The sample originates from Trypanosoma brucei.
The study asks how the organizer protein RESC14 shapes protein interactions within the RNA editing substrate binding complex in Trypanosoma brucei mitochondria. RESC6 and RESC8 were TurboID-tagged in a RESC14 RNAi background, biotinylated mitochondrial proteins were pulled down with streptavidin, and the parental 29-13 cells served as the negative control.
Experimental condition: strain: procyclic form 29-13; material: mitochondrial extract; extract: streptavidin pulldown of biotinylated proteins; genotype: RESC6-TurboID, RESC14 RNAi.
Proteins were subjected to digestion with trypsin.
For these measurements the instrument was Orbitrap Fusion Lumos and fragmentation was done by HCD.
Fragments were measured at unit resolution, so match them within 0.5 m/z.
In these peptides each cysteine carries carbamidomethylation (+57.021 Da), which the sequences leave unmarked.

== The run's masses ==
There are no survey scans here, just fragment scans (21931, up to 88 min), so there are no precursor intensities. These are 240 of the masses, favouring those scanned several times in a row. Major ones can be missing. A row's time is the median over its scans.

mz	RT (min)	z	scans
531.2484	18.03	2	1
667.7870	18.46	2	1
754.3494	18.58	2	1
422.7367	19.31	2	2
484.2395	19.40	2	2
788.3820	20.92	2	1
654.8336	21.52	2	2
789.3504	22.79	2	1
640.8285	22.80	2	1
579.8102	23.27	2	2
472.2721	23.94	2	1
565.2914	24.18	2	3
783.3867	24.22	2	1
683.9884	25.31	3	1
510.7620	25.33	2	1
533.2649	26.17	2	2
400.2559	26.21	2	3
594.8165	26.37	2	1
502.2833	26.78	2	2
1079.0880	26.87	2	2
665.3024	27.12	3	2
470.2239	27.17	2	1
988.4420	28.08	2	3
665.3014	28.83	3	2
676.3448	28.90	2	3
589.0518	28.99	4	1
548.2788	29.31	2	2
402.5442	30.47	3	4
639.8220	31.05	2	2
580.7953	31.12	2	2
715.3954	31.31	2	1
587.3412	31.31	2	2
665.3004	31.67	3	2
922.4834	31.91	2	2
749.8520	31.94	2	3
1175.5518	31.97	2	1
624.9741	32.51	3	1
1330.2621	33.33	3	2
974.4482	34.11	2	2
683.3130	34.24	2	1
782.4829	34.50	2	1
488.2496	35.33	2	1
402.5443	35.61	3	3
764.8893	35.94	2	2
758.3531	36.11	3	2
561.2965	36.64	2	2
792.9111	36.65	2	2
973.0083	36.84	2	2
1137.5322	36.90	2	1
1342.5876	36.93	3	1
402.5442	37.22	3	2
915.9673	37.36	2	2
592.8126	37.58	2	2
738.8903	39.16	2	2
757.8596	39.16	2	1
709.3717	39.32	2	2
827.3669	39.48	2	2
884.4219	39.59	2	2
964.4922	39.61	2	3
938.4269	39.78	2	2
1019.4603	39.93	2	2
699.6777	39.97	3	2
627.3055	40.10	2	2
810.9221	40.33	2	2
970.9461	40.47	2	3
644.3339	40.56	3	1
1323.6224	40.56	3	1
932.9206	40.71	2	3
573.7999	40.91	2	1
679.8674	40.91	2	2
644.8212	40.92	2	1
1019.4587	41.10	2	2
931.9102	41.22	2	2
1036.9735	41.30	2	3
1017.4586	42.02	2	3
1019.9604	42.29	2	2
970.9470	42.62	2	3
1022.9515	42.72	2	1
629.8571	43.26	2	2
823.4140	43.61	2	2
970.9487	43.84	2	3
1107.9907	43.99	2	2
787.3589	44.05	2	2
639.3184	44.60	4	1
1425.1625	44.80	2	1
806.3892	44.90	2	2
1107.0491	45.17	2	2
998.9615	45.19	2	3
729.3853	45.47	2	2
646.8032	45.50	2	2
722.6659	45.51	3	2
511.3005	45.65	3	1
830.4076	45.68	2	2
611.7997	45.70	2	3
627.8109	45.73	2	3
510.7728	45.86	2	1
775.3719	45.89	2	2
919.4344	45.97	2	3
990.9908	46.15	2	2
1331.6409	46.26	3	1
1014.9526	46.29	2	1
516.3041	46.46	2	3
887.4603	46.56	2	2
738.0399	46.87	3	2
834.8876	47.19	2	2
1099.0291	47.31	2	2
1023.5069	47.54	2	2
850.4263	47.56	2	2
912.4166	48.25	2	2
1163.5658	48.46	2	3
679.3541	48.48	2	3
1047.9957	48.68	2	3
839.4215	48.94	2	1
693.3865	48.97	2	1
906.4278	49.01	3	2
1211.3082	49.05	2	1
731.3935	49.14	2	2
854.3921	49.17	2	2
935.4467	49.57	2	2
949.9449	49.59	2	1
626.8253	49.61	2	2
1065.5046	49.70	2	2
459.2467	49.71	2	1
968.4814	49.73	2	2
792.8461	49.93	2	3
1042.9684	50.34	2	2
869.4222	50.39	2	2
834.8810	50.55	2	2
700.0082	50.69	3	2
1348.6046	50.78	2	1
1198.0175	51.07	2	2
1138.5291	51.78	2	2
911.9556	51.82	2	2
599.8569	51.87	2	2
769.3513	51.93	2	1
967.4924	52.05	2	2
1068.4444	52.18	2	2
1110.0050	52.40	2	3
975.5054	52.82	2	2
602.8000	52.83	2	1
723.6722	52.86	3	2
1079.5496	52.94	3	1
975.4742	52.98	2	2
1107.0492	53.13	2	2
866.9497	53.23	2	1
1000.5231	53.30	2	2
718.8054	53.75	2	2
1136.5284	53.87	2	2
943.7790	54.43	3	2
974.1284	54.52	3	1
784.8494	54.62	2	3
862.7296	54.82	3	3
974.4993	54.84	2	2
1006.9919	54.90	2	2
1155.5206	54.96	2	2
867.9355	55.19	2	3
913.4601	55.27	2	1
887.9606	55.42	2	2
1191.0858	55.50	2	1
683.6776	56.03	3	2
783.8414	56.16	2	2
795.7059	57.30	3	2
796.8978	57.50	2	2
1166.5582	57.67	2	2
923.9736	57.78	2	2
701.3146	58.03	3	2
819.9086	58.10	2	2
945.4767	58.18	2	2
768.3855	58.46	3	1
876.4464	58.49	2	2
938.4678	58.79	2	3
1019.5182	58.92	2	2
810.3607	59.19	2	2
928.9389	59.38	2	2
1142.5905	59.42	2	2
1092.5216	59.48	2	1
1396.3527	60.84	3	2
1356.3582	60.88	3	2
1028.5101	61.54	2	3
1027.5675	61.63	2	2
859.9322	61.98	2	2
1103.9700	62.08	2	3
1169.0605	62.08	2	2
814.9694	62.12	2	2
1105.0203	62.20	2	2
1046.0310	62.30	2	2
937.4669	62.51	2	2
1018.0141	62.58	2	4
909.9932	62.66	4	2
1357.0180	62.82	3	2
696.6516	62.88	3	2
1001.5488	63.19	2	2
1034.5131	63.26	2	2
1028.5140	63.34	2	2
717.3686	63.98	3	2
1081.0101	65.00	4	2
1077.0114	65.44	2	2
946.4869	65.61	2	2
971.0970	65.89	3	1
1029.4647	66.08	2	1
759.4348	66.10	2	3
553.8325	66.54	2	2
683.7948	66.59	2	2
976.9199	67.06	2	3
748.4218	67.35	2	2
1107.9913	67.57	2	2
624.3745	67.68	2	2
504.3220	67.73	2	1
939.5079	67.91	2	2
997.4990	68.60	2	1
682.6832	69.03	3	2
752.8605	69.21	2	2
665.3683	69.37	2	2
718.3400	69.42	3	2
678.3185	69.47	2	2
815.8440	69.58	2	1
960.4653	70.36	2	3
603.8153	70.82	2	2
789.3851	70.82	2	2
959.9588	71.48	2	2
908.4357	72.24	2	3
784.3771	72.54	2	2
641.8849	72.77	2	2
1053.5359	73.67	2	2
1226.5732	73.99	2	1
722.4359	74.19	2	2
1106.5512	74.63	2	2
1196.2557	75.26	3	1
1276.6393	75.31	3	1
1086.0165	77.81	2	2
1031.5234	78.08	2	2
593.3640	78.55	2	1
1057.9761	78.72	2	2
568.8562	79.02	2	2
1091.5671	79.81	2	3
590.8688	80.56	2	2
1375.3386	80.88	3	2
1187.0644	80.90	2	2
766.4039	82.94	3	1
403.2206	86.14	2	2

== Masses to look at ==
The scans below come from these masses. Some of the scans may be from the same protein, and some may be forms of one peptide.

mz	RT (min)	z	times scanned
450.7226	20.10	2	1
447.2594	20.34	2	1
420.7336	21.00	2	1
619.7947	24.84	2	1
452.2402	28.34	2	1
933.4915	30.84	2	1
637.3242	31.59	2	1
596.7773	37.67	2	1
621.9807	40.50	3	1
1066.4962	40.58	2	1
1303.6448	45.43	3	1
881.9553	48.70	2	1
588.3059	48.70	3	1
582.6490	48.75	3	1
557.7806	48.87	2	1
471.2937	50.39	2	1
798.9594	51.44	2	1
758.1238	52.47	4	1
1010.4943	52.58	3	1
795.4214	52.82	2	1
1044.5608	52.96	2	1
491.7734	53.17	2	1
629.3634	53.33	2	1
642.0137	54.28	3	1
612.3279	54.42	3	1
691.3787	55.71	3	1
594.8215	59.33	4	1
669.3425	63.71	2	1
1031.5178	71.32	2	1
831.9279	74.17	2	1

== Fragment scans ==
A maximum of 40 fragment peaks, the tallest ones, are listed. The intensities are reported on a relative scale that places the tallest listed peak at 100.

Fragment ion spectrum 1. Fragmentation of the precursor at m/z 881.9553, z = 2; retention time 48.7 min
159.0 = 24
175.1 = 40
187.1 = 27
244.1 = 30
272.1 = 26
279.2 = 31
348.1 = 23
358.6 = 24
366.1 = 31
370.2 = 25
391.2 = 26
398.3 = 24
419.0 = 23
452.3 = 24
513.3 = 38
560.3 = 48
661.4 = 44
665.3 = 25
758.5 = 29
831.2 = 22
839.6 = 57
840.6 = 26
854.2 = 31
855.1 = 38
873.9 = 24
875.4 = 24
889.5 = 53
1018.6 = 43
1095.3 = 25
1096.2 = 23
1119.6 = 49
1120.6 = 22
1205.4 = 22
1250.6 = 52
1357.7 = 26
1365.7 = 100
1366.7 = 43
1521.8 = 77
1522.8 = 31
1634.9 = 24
ID: KLGVDMTELDTAAAATR (0.99)
Fragment annotation:
175.1,y1
370.2,a4
398.3,b4
513.3,b5
560.3,y6
661.4,y7
758.5,y8-H2O
873.9,precursor-NH3 2+
889.5,y9
1018.6,y10
1119.6,y11
1120.6,y11 13C
1250.6,y12
1365.7,y13
1366.7,y13 13C
1521.8,y15
1522.8,y15 13C
1634.9,y16

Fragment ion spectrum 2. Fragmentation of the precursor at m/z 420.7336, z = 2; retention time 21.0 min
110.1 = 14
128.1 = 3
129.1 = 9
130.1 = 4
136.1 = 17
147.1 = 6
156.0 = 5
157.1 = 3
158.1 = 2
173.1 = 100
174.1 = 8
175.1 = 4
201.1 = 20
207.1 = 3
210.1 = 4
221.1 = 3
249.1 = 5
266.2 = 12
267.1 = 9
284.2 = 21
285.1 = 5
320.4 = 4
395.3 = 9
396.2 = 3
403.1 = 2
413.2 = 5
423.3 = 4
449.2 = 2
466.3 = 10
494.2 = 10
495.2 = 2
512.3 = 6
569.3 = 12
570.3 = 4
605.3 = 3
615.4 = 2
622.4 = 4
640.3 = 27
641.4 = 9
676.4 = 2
ID: SLAGVEHK (0.99)
Fragment annotation:
110.1,immonium H
129.1,y1-H2O
147.1,y1
173.1,a2
201.1,b2
266.2,y2-H2O
284.2,y2
395.3,y3-H2O
413.2,y3
494.2,y4-H2O
512.3,y4
569.3,y5
570.3,y5 13C
622.4,y6-H2O
640.3,y6
641.4,y6 13C
676.4,b7-H2O

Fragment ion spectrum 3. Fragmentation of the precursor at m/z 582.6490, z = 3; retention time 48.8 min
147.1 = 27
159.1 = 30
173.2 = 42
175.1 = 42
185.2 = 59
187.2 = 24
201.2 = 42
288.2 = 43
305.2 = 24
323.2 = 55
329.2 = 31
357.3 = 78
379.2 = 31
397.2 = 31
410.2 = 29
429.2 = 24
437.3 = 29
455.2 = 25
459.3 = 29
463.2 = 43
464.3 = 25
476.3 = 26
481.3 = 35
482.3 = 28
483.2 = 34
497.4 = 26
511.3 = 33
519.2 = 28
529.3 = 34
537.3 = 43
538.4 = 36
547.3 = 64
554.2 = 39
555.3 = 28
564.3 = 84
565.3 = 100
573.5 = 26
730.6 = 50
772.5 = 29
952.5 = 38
ID: RGVPSYQSVEAIVGQR (0.90)
Fragment annotation:
175.1,y1
410.2,b4
429.2,b8-H2O 2+
459.3,y4
497.4,b5
772.5,y7

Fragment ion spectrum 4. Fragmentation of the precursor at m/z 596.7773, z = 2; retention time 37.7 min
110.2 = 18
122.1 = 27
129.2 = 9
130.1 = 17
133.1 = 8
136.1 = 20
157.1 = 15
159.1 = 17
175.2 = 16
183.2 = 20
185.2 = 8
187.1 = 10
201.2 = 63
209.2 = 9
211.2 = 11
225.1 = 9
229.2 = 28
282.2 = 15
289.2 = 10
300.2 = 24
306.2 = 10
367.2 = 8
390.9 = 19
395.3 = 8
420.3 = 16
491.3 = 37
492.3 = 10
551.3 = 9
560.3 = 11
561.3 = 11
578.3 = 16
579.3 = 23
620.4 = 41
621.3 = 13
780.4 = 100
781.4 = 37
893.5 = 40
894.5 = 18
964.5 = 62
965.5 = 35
ID: EVALCEAMNR (0.99)
Fragment annotation:
157.1,y1-H2O
175.2,y1
201.2,a2
211.2,b2-H2O
229.2,b2
282.2,b3-H2O
289.2,y2
300.2,b3
390.9,y6 2+
395.3,b4-H2O
420.3,y3
491.3,y4
492.3,y4 13C
620.4,y5
621.3,y5 13C
780.4,y6
781.4,y6 13C
893.5,y7
894.5,y7 13C
964.5,y8
965.5,y8 13C

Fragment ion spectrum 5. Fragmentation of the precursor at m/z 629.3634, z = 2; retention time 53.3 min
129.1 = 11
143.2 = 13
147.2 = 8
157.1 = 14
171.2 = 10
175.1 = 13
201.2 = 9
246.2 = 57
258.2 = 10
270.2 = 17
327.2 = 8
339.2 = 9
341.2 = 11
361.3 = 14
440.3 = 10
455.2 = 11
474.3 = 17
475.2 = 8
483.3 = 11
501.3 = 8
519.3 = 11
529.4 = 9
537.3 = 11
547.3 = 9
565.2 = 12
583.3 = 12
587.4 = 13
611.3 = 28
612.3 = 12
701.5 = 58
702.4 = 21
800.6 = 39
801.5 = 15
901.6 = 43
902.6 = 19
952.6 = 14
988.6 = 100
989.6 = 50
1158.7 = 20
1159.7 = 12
ID: VGISTVNLLDAR (0.99)
Fragment annotation:
129.1,a2
157.1,b2
175.1,y1
246.2,y2
270.2,b3
339.2,b4-H2O
361.3,y3
440.3,b5-H2O
474.3,y4
529.4,a6
587.4,y5
701.5,y6
702.4,y6 13C
800.6,y7
801.5,y7 13C
901.6,y8
902.6,y8 13C
988.6,y9
989.6,y9 13C
1158.7,y11
1159.7,y11 13C

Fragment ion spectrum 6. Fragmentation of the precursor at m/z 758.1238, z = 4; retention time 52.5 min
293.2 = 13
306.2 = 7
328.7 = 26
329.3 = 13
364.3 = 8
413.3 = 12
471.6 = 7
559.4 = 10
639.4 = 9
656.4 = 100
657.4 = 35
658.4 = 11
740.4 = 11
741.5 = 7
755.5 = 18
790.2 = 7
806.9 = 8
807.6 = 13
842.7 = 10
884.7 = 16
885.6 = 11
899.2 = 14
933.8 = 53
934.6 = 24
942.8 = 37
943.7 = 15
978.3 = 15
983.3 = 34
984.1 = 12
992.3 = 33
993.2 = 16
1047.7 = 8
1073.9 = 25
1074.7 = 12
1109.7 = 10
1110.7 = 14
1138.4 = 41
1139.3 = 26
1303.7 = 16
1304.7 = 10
ID: FSFLSDPSERHPPDALSVYEVPNNSPK (0.90)
Fragment annotation:
328.7,y6 2+
364.3,b3-H2O
559.4,y5
639.4,y6-NH3
656.4,y6
657.4,y6 13C
740.4,b13-H2O 2+ or y20-H2O 3+
755.5,y7
842.7,b15 2+
884.7,y8
885.6,y8 13C
899.2,b16 2+
933.8,b17-H2O 2+
942.8,b17 2+
983.3,b18-H2O 2+
992.3,b18 2+
1047.7,y9
1073.9,b19 2+
1109.7,y20-H2O 2+
1138.4,b20 2+
1303.7,b11
1304.7,b11 13C

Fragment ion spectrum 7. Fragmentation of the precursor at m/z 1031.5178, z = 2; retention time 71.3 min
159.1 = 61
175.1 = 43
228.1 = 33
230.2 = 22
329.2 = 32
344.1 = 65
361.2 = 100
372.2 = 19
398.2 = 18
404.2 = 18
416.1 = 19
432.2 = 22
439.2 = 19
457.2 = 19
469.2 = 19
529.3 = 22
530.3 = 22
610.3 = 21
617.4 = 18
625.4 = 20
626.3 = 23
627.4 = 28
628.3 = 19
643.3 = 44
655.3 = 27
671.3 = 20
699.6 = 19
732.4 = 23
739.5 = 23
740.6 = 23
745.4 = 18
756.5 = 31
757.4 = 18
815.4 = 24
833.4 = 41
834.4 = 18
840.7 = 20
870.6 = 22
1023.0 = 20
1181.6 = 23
ID: unknown

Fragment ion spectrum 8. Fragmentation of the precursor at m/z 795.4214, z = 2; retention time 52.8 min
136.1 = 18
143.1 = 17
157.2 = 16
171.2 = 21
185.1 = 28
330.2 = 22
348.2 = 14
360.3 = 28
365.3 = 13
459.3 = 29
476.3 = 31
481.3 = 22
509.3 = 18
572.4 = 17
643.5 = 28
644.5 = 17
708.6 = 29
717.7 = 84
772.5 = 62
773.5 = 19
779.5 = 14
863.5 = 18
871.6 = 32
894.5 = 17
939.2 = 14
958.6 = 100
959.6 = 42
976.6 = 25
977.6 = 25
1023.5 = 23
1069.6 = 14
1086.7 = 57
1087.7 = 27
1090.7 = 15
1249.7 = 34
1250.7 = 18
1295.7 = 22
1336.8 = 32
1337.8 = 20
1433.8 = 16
ID: GVPSYQSVEAIVGQR (0.99)
Fragment annotation:
136.1,immonium Y
157.2,b2
360.3,y3
459.3,y4
476.3,a5
572.4,y5
643.5,y6
708.6,y13-H2O 2+
717.7,y13 2+
772.5,y7
773.5,y7 13C
871.6,y8
958.6,y9
959.6,y9 13C
1069.6,y10-NH3
1086.7,y10
1087.7,y10 13C
1249.7,y11
1250.7,y11 13C
1336.8,y12
1337.8,y12 13C
1433.8,y13

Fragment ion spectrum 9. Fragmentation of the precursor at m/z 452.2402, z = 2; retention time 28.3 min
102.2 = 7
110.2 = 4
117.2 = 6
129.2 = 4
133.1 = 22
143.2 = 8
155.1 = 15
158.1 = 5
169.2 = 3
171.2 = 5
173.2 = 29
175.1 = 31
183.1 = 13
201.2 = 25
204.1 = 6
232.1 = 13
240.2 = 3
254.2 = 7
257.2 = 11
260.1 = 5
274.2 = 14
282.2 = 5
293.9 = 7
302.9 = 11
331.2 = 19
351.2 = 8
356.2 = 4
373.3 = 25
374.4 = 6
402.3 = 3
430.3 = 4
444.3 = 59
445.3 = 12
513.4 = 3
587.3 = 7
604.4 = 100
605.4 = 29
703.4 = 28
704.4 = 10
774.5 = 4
ID: EAVCAVVR (0.99)
Fragment annotation:
102.2,a1
158.1,y1-NH3
173.2,a2
175.1,y1
183.1,b2-H2O
201.2,b2
257.2,y2-NH3
274.2,y2
282.2,b3-H2O
302.9,y5 2+
356.2,y3-NH3
373.3,y3
374.4,y3 13C
444.3,y4
445.3,y4 13C
513.4,b5-H2O
587.3,y5-NH3
604.4,y5
605.4,y5 13C
703.4,y6
704.4,y6 13C
774.5,y7

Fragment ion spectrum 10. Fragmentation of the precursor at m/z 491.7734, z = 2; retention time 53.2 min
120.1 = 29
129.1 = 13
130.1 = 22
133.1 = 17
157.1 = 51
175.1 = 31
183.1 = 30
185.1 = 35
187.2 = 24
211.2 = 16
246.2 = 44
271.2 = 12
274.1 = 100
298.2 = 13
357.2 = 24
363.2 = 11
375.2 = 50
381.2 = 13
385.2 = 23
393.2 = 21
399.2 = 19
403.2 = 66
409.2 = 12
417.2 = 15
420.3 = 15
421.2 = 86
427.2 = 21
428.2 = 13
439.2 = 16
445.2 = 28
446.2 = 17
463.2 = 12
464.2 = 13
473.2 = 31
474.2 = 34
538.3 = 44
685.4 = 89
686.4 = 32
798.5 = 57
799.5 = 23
ID: SPLFSYLR (0.95)
Fragment annotation:
120.1,immonium F
157.1,a2
175.1,y1
185.1,b2
271.2,y2-NH3
298.2,b3
427.2,b4-H2O
445.2,b4
538.3,y4
685.4,y5
686.4,y5 13C
798.5,y6
799.5,y6 13C

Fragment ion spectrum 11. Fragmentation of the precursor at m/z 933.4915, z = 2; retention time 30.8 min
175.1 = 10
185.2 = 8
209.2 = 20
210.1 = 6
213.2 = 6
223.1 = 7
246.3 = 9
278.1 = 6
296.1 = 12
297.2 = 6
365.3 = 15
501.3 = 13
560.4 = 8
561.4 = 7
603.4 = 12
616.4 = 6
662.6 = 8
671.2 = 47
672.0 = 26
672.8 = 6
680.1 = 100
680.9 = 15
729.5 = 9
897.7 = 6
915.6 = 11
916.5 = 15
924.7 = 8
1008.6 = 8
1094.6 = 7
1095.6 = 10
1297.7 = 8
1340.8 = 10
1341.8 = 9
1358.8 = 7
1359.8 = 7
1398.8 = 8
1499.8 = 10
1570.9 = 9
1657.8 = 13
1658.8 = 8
ID: not identified

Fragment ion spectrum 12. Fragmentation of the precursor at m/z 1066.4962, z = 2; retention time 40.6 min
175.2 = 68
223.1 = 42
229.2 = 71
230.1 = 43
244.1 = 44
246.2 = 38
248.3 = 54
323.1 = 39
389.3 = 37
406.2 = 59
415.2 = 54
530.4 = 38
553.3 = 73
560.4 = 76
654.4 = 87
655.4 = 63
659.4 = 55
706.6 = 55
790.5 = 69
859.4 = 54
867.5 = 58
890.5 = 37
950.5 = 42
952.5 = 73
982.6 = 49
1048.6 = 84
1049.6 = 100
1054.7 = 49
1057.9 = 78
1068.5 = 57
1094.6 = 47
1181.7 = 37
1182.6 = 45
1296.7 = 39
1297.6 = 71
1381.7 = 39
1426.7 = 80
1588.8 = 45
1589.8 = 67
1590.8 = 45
ID: LDADKYEDQ(+0.98)ADNVTFGTTK (0.45); or LDADKYEDQADNVTFGTTK at M+1 (0.30); or LDADKYEDQADN(+0.98)VTFGTTK (0.05); or another sequence or form (0.20)
Fragment annotation (best match):
229.2,b2
248.3,y2
406.2,y4
415.2,b4
553.3,y5
654.4,y6
706.6,b6
790.5,b14 2+
859.4,y15 2+
867.5,y8
950.5,b8
952.5,y17 2+
982.6,y9
1057.9,precursor-H2O 2+
1182.6,y11
1297.6,y12
1426.7,y13
1589.8,y14
1590.8,y14 13C

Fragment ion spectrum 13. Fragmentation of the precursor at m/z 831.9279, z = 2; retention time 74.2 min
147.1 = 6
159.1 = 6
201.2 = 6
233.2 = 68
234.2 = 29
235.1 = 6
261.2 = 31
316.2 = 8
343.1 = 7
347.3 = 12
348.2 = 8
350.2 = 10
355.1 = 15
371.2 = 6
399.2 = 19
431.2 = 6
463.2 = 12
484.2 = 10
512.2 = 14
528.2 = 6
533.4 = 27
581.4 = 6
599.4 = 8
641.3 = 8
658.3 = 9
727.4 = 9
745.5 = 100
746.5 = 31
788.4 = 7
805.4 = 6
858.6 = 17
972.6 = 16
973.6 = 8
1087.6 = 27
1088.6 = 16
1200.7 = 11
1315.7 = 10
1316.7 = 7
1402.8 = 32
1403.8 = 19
ID: LFSDLDNLPDWLSK (0.99)
Fragment annotation:
147.1,y1
159.1,immonium W
233.2,a2
234.2,y2
261.2,b2
347.3,y3
463.2,b4
533.4,y4
658.3,y11 2+
727.4,y6-H2O
745.5,y6
746.5,y6 13C
788.4,b7-NH3
805.4,b7
858.6,y7
972.6,y8
973.6,y8 13C
1087.6,y9
1088.6,y9 13C
1200.7,y10
1315.7,y11
1402.8,y12
1403.8,y12 13C

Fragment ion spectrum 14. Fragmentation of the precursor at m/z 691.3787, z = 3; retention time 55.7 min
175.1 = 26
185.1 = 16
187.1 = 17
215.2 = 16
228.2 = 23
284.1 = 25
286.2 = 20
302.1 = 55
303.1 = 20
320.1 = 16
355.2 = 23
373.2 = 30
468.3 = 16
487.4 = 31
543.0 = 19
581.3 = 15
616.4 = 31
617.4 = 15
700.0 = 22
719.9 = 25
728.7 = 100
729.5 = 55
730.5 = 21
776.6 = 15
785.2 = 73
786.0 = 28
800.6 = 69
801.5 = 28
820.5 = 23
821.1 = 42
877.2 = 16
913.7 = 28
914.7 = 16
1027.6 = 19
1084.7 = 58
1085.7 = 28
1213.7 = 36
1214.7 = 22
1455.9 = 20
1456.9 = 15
ID: MSTLALGGQEGNLALEALKR (0.99)
Fragment annotation:
175.1,y1
286.2,y2-NH3
302.1,b3-H2O
320.1,b3
487.4,y4
543.0,y10 2+
616.4,y5
700.0,y13 2+
728.7,y14 2+
729.5,y6
730.5,y6 13C
785.2,y15 2+
800.6,y7
801.5,y7 13C
820.5,y16 2+
877.2,y17 2+
913.7,y8
914.7,y8 13C
1027.6,y9
1084.7,y10
1085.7,y10 13C
1213.7,y11
1214.7,y11 13C
1455.9,y14

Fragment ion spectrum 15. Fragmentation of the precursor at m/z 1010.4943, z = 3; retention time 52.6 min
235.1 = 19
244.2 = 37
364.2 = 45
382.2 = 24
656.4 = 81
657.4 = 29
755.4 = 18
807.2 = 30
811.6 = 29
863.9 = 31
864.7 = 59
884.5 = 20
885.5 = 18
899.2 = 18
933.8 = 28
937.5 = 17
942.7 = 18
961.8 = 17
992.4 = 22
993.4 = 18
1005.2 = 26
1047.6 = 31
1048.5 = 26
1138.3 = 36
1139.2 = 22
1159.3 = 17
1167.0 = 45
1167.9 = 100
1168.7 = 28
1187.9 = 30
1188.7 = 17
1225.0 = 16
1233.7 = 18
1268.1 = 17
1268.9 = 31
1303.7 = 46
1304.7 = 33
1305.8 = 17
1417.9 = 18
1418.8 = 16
The same neutral mass as scan 6, in a different charge state and at about the same time. The peaks in common include that scan's b11, b16 2+, b17 2+, b20 2+, y6, y7, y8 and y9.
ID: FSFLSDPSERHPPDALSVYEVPNNSPK (0.99)
Fragment annotation:
235.1,b2
244.2,y2
364.2,b3-H2O
382.2,b3
656.4,y6
657.4,y6 13C
755.4,y7
807.2,b14 2+
863.9,y16 2+
884.5,y8
899.2,b16 2+
933.8,b17-H2O 2+
942.7,b17 2+
961.8,y26 3+ or b26 3+
992.4,b9-H2O or b18 2+
1047.6,y9
1048.5,y9 13C
1138.3,b20 2+
1167.0,y21 2+
1187.9,b21 2+
1225.0,y22 2+
1233.7,y11
1268.1,y23 2+
1303.7,b11
1304.7,b11 13C
1417.9,y13
1418.8,y13 13C

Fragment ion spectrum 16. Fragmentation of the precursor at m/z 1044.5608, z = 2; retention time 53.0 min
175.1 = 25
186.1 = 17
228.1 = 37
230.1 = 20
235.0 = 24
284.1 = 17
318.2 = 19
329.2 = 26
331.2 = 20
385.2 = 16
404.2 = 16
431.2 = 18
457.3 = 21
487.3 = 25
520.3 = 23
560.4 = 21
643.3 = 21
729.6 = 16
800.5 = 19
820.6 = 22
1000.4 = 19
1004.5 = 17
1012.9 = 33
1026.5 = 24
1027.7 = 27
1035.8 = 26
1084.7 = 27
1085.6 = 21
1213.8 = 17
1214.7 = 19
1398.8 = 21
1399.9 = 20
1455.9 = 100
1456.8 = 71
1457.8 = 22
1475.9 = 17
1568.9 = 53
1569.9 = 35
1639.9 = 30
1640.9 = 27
Compared with scan 14, the neutral mass is about 15.99 Da heavier. Shared peaks include scan 14's y4, y6, y7, y9, y10, y11, y14 and y16 2+.
ID: M(+15.99)STLALGGQEGNLALEALKR (0.99)
Fragment annotation:
175.1,y1
235.0,b2
318.2,b3-H2O
431.2,b4-H2O
487.3,y4
520.3,b5
729.6,y6
800.5,y7
820.6,y16 2+
1004.5,b10
1027.7,y9
1035.8,precursor-H2O 2+
1084.7,y10
1085.6,y10 13C
1213.8,y11
1398.8,y13
1399.9,y13 13C
1455.9,y14
1456.8,y14 13C
1568.9,y15
1569.9,y15 13C
1639.9,y16
1640.9,y16 13C

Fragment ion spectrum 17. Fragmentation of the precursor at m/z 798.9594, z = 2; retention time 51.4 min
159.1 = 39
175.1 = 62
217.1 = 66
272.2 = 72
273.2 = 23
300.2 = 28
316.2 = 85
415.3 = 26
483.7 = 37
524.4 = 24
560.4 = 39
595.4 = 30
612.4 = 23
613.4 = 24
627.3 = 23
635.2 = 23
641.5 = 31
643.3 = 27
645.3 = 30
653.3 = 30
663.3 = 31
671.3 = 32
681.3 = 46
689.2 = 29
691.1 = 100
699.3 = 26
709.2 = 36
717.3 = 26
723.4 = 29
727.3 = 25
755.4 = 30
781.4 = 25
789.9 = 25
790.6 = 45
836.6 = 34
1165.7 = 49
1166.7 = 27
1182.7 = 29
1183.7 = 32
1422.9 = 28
ID: SEVVSEILQAPLRR (0.99)
Fragment annotation:
175.1,y1
217.1,b2
316.2,b3
415.3,b4
483.7,y8 2+
524.4,y4-NH3
612.4,y5
613.4,b6-H2O
641.5,y11 2+
691.1,y12 2+
723.4,y6-NH3
755.4,y13 2+
789.9,precursor-H2O 2+
1165.7,y10-NH3
1166.7,y10-NH3 13C
1182.7,y10
1422.9,b13

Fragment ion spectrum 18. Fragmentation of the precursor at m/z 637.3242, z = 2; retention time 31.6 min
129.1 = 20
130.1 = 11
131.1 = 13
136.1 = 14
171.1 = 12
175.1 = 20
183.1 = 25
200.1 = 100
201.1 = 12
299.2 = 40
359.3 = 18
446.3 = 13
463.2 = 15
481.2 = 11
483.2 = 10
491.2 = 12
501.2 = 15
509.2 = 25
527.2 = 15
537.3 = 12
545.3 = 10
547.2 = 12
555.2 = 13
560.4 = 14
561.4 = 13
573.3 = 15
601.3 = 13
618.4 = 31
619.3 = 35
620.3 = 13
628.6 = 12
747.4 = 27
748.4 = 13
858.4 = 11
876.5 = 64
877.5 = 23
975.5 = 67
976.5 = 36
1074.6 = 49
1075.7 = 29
ID: AQVVEEGSDALR (0.99)
Fragment annotation:
175.1,y1
183.1,b2-NH3
200.1,b2
299.2,b3
359.3,y3
527.2,b5
561.4,y5
618.4,y6
628.6,precursor-H2O 2+
747.4,y7
748.4,y7 13C
858.4,y8-H2O
876.5,y8
877.5,y8 13C
975.5,y9
976.5,y9 13C
1074.6,y10
1075.7,y10 13C

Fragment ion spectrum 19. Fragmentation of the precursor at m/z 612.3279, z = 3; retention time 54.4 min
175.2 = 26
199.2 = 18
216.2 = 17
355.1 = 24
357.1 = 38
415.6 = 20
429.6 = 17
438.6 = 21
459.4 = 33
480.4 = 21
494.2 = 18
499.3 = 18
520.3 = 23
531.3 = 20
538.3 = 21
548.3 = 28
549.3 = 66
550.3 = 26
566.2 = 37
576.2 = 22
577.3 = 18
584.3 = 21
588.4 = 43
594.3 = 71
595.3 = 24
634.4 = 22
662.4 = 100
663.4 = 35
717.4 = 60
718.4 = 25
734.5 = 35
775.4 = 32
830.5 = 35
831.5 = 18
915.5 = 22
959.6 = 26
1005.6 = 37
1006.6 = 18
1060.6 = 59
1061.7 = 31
ID: RYDNLITELEEGVKR (0.99)
Fragment annotation:
175.2,y1
438.6,b7 2+
459.4,y4
480.4,y8 2+
494.2,b8-H2O 2+
531.3,b4-H2O or y9 2+
549.3,b4
550.3,b4 13C
588.4,y5
634.4,a5
662.4,b5
663.4,b5 13C
717.4,y6
718.4,y6 13C
775.4,b6
830.5,y7
831.5,y7 13C
959.6,y8
1005.6,b8
1006.6,b8 13C
1060.6,y9
1061.7,y9 13C

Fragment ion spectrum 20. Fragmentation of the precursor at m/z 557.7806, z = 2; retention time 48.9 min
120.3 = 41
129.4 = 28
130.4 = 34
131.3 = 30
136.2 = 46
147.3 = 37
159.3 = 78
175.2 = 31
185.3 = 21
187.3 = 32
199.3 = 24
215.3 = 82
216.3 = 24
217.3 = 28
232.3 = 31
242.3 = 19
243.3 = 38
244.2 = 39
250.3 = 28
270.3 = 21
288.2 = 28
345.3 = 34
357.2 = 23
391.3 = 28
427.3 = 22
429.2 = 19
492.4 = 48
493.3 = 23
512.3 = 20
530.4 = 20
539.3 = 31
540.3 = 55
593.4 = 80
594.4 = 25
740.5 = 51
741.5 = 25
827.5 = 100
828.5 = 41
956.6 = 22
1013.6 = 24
ID: TGESFTFIGR (0.99)
Fragment annotation:
120.3,immonium F
159.3,b2
175.2,y1
232.3,y2
270.3,b3-H2O
288.2,b3
345.3,y3
357.2,b4-H2O
492.4,y4
593.4,y5
594.4,y5 13C
740.5,y6
741.5,y6 13C
827.5,y7
828.5,y7 13C
956.6,y8
1013.6,y9

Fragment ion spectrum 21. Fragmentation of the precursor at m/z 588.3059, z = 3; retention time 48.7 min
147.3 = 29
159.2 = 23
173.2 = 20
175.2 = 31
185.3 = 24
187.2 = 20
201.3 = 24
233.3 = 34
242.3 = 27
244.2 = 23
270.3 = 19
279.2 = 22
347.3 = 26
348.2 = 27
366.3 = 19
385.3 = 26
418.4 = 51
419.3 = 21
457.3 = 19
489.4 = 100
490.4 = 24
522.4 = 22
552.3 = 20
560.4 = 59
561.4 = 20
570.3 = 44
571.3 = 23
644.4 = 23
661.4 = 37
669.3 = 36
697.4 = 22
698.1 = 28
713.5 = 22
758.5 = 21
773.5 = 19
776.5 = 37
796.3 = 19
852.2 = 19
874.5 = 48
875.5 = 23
The same neutral mass as scan 1, at another charge and at about the same time. Shared peaks include scan 1's y1, y6 and y7.
ID: KLGVDMTELDTAAAATR (0.99)
Fragment annotation:
175.2,y1
242.3,b2
347.3,y3
418.4,y4
489.4,y5
490.4,y5 13C
560.4,y6
561.4,y6 13C
644.4,b6
661.4,y7
758.5,y8-H2O
776.5,y8
874.5,b8
875.5,b8 13C

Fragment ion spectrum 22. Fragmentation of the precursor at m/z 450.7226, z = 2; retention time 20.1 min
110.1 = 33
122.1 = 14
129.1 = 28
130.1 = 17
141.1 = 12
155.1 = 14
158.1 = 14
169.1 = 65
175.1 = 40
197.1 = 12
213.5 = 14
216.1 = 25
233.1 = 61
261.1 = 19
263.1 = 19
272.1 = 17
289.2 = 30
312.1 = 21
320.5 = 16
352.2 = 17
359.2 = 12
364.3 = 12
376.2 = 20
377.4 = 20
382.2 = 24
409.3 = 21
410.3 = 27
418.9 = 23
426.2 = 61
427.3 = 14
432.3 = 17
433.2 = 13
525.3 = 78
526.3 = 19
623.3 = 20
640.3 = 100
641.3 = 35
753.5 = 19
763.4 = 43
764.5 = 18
ID: M(+15.99)LDVHNR (0.99)
Fragment annotation:
110.1,immonium H
158.1,y1-NH3
175.1,y1
233.1,a2
261.1,b2
272.1,y2-NH3
289.2,y2
376.2,b3
426.2,y3
427.3,y3 13C
525.3,y4
526.3,y4 13C
623.3,y5-NH3
640.3,y5
641.3,y5 13C
753.5,y6

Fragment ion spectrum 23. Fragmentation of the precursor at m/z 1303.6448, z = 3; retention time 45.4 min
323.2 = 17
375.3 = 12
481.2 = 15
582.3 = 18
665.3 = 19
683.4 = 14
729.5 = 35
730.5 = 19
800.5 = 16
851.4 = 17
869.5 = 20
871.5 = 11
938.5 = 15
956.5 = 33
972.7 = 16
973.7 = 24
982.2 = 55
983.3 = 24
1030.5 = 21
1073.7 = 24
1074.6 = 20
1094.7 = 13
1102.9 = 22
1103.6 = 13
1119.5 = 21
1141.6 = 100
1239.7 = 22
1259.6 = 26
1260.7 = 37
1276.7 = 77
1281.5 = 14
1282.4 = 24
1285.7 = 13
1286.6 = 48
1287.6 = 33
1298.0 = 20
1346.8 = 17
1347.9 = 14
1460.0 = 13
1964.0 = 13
ID: IICGTHGAGIVAHQTAVNSSDNPM(+15.99)LSSVTTAAPAADLSR at M+2 (0.55); or IICGTHGAGIVAHQTAVN(+0.98)SSDNPM(+15.99)LSSVTTAAPAADLSR at M+1 (0.10); or IICGTHGAGIVAHQTAVNSSDN(+0.98)PM(+15.99)LSSVTTAAPAADLSR at M+1 (0.10); or another sequence or form (0.25)
Fragment annotation (best match):
375.3,y3
729.5,y7
730.5,y7 13C
800.5,y8
871.5,y9
972.7,y10
1073.7,y11
1074.6,y11 13C
1102.9,b22 2+
1259.6,y13 or y38-H2O 3+
1281.5,b25 2+
1346.8,y14
1347.9,y14 13C
1460.0,y15 or b29-NH3 2+

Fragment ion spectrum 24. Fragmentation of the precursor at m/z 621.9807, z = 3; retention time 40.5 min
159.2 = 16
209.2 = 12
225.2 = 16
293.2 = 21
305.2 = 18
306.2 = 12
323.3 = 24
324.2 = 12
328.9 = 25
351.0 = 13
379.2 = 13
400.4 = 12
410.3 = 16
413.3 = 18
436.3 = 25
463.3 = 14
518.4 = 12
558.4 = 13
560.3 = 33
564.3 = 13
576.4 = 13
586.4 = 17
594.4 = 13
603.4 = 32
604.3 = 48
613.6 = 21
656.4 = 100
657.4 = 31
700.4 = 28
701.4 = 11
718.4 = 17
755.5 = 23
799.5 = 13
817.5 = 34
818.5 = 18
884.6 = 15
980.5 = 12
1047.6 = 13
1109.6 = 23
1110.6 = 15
Relative to scan 15, the neutral mass is about 1165.54 Da lighter. The peaks in common include scan 15's y6, y7, y8 and y9.
ID: HPPDALSVYEVPNNSPK (0.90)
Fragment annotation:
328.9,y6 2+
400.4,b8-H2O 2+
518.4,b5
603.4,a6
604.3,b11 2+
656.4,y6
657.4,y6 13C
700.4,b7-H2O or y13-H2O 2+
718.4,b7
755.5,y7
799.5,b8-H2O
817.5,b8
818.5,b8 13C
884.6,y8
980.5,b9
1047.6,y9
1109.6,b10
1110.6,b10 13C

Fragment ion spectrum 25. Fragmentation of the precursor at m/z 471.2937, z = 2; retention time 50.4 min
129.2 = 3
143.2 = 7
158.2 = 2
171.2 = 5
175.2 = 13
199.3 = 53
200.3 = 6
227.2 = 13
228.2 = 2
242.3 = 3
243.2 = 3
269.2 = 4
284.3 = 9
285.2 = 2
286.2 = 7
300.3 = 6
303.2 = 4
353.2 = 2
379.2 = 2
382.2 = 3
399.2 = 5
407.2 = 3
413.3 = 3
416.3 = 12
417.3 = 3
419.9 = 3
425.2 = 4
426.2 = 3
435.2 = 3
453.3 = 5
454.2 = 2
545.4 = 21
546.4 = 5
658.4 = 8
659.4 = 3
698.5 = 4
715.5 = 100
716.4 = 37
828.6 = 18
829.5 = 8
ID: LLGIELQR (0.99)
Fragment annotation:
158.2,y1-NH3
175.2,y1
199.3,a2
227.2,b2
284.3,b3
286.2,y2-NH3
303.2,y2
399.2,y3-NH3
416.3,y3
417.3,y3 13C
545.4,y4
546.4,y4 13C
658.4,y5
659.4,y5 13C
698.5,y6-NH3
715.5,y6
716.4,y6 13C
828.6,y7
829.5,y7 13C

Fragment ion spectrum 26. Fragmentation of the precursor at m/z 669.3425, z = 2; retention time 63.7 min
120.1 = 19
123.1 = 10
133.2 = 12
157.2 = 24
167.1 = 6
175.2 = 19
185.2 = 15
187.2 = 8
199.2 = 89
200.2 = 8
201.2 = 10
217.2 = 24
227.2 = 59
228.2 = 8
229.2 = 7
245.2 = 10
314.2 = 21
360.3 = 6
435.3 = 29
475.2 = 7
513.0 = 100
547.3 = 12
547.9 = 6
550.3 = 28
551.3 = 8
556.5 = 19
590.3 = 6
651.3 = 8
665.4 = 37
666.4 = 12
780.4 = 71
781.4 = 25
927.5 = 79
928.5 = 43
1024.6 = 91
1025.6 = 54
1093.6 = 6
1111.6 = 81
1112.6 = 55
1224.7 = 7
ID: LLSPFDDDFIR (0.99)
Fragment annotation:
120.1,immonium F
157.2,y1-H2O
175.2,y1
199.2,a2
227.2,b2
314.2,b3
435.3,y3
513.0,y8 2+
547.3,y9-H2O 2+
550.3,y4
551.3,y4 13C
556.5,y9 2+
665.4,y5
666.4,y5 13C
780.4,y6
781.4,y6 13C
927.5,y7
928.5,y7 13C
1024.6,y8
1025.6,y8 13C
1093.6,y9-H2O
1111.6,y9
1112.6,y9 13C
1224.7,y10

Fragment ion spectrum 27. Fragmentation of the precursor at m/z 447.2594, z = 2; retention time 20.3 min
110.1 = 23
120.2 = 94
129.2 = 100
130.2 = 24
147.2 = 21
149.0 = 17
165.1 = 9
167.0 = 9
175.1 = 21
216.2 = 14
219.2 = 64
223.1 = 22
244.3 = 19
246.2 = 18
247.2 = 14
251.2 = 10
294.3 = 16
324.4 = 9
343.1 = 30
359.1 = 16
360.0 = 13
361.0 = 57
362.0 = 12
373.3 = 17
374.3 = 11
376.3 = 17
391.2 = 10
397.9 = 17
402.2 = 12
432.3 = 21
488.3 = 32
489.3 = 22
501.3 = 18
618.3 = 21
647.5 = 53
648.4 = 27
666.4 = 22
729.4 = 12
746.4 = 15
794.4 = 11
ID: FVSKGEVK (0.98)
Fragment annotation:
129.2,y1-H2O
147.2,y1
219.2,a2
246.2,y2
247.2,b2
324.4,y6 2+
432.3,y4
501.3,b5-H2O
647.5,y6
729.4,b7-H2O
746.4,y7

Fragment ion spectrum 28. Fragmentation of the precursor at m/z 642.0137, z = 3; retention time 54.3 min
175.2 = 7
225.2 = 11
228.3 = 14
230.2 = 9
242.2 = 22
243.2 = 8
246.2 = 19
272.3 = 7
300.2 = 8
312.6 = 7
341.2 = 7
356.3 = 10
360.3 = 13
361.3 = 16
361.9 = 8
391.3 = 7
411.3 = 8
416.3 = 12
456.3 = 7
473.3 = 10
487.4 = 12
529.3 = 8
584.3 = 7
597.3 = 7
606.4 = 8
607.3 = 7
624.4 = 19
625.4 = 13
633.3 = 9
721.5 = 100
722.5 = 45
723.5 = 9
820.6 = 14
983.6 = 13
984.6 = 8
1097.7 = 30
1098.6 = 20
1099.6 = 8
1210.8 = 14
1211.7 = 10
ID: LQNMNLINYVPHAQLR (0.99)
Fragment annotation:
175.2,y1
225.2,b2-NH3
242.2,b2
356.3,b3
361.3,y6 2+
416.3,y3
487.4,y4
584.3,b5-NH3
624.4,y5
721.5,y6
722.5,y6 13C
820.6,y7
983.6,y8
984.6,y8 13C
1097.7,y9
1098.6,y9 13C
1210.8,y10
1211.7,y10 13C

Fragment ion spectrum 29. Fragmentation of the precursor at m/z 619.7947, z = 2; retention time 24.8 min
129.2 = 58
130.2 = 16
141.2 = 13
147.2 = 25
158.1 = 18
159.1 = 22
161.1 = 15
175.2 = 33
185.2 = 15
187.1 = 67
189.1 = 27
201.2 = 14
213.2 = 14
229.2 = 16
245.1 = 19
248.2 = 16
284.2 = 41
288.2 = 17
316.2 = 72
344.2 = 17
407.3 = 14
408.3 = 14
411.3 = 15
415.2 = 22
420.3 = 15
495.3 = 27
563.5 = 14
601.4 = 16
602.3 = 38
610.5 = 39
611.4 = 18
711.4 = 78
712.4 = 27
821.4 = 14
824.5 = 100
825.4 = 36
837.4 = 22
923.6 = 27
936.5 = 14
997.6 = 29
ID: ADEVLTDSSSSK (0.99)
Fragment annotation:
129.2,y1-H2O
147.2,y1
159.1,a2
187.1,b2
288.2,a3
316.2,b3
408.3,y4
415.2,b4
495.3,y5
601.4,a6
711.4,y7
712.4,y7 13C
824.5,y8
825.4,y8 13C
923.6,y9

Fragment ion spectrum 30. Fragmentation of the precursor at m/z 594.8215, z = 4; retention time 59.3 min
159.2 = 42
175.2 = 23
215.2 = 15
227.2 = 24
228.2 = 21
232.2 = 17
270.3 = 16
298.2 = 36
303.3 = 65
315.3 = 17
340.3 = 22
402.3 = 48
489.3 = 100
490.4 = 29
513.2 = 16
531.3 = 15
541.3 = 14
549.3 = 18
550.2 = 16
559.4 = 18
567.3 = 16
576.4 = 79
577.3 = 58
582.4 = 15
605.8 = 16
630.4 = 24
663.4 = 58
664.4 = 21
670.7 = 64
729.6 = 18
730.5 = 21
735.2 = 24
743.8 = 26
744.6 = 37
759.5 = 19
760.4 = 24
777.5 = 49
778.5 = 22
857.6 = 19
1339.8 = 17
ID: WKDTVKPEILEFLNSSSVAGR (0.99)
Fragment annotation:
159.2,immonium W
175.2,y1
215.2,y2-NH3
232.2,y2
298.2,b2-NH3
303.3,y3
315.3,b2
402.3,y4
489.3,y5
490.4,y5 13C
531.3,b4
549.3,b9 2+
559.4,y6-NH3
576.4,y6
605.8,b10 2+
630.4,b5
663.4,y7
664.4,y7 13C
670.7,b11 2+
730.5,a6
735.2,b12-H2O 2+ or b20 3+
743.8,b12 2+
759.5,y8-H2O
760.4,y8-NH3
777.5,y8
778.5,y8 13C
857.6,b14 2+
1339.8,b11

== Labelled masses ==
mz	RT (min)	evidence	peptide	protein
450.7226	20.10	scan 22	M(+15.99)LDVHNR	Uncharacterized protein (Q387C7)
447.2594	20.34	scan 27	FVSKGEVK	Uncharacterized protein (Q387C7)
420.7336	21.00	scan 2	SLAGVEHK	Tb07.22O10.400
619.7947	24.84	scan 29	ADEVLTDSSSSK	Uncharacterized protein (Q585A3)
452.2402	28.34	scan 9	EAVCAVVR	Tb04.1D20.170
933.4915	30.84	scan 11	unassigned	-
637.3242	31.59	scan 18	AQVVEEGSDALR	Uncharacterized protein (Q382D6)
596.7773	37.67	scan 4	EVALCEAMNR	Uncharacterized protein (Q387C7)
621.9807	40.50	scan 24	HPPDALSVYEVPNNSPK	Tb04.1D20.170
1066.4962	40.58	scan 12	LDADKYEDQ(+0.98)ADNVTFGTTK (modification uncertain)	Uncharacterized protein (Q387C7)
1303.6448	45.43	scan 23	IICGTHGAGIVAHQTAVNSSDNPM(+15.99)LSSVTTAAPAADLSR at M+2 (uncertain)	Uncharacterized protein (Q387C7), if the peptide is right
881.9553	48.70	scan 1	KLGVDMTELDTAAAATR	Uncharacterized protein (Q387C7)
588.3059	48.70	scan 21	KLGVDMTELDTAAAATR	Uncharacterized protein (Q387C7)
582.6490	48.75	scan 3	RGVPSYQSVEAIVGQR	Tb04.1D20.170
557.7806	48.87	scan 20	TGESFTFIGR	Probable eukaryotic initiation factor 4A (Q384E1)
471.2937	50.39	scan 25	LLGIELQR	Tb07.22O10.400
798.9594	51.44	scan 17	SEVVSEILQAPLRR	Tb07.22O10.400
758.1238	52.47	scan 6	FSFLSDPSERHPPDALSVYEVPNNSPK	Tb04.1D20.170
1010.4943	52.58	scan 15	FSFLSDPSERHPPDALSVYEVPNNSPK	Tb04.1D20.170
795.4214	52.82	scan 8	GVPSYQSVEAIVGQR	Tb04.1D20.170
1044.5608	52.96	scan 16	M(+15.99)STLALGGQEGNLALEALKR	Uncharacterized protein (Q387C7)
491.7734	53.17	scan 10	SPLFSYLR	Tb04.1D20.170
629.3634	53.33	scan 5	VGISTVNLLDAR	Tb08.6H23.250
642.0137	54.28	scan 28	LQNMNLINYVPHAQLR	Uncharacterized protein (Q38DK6)
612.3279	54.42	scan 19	RYDNLITELEEGVKR	Tb07.22O10.400
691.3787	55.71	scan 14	MSTLALGGQEGNLALEALKR	Uncharacterized protein (Q387C7)
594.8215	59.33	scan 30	WKDTVKPEILEFLNSSSVAGR	Tb07.22O10.400
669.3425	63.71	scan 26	LLSPFDDDFIR	Tb04.1D20.170
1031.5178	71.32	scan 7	unassigned	-
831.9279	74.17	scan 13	LFSDLDNLPDWLSK	Probable eukaryotic initiation factor 4A (Q384E1)

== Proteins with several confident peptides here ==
- Scans 1, 4, 12, 14, 16, 21, 22 and 27: 6 peptides of Uncharacterized protein (Tb11.47.0024, Q387C7). These scans cover residues 225-244, 407-416, 432-439, 567-583, 697-703 and 748-766 of its 874 residues. Scan 23 may belong here too.
- Scans 2, 17, 19, 25 and 30: 5 peptides of Dynamin-type G domain-containing protein (Tb07.22O10.400, Q57XN3). These scans cover residues 148-155, 287-294, 397-424 and 524-544 of its 600 residues.
- Scans 3, 6, 8, 9, 10, 15, 24 and 26: 7 peptides of SET domain-containing protein (Tb04.1D20.170, Q57Y34). These scans cover residues 63-89, 233-248, 280-298 and 507-514 of its 563 residues.
- Scans 13 and 20: 2 peptides of Probable eukaryotic initiation factor 4A (Tb11.01.0610, Q384E1). These scans cover residues 118-131 and 468-477 of its 546 residues.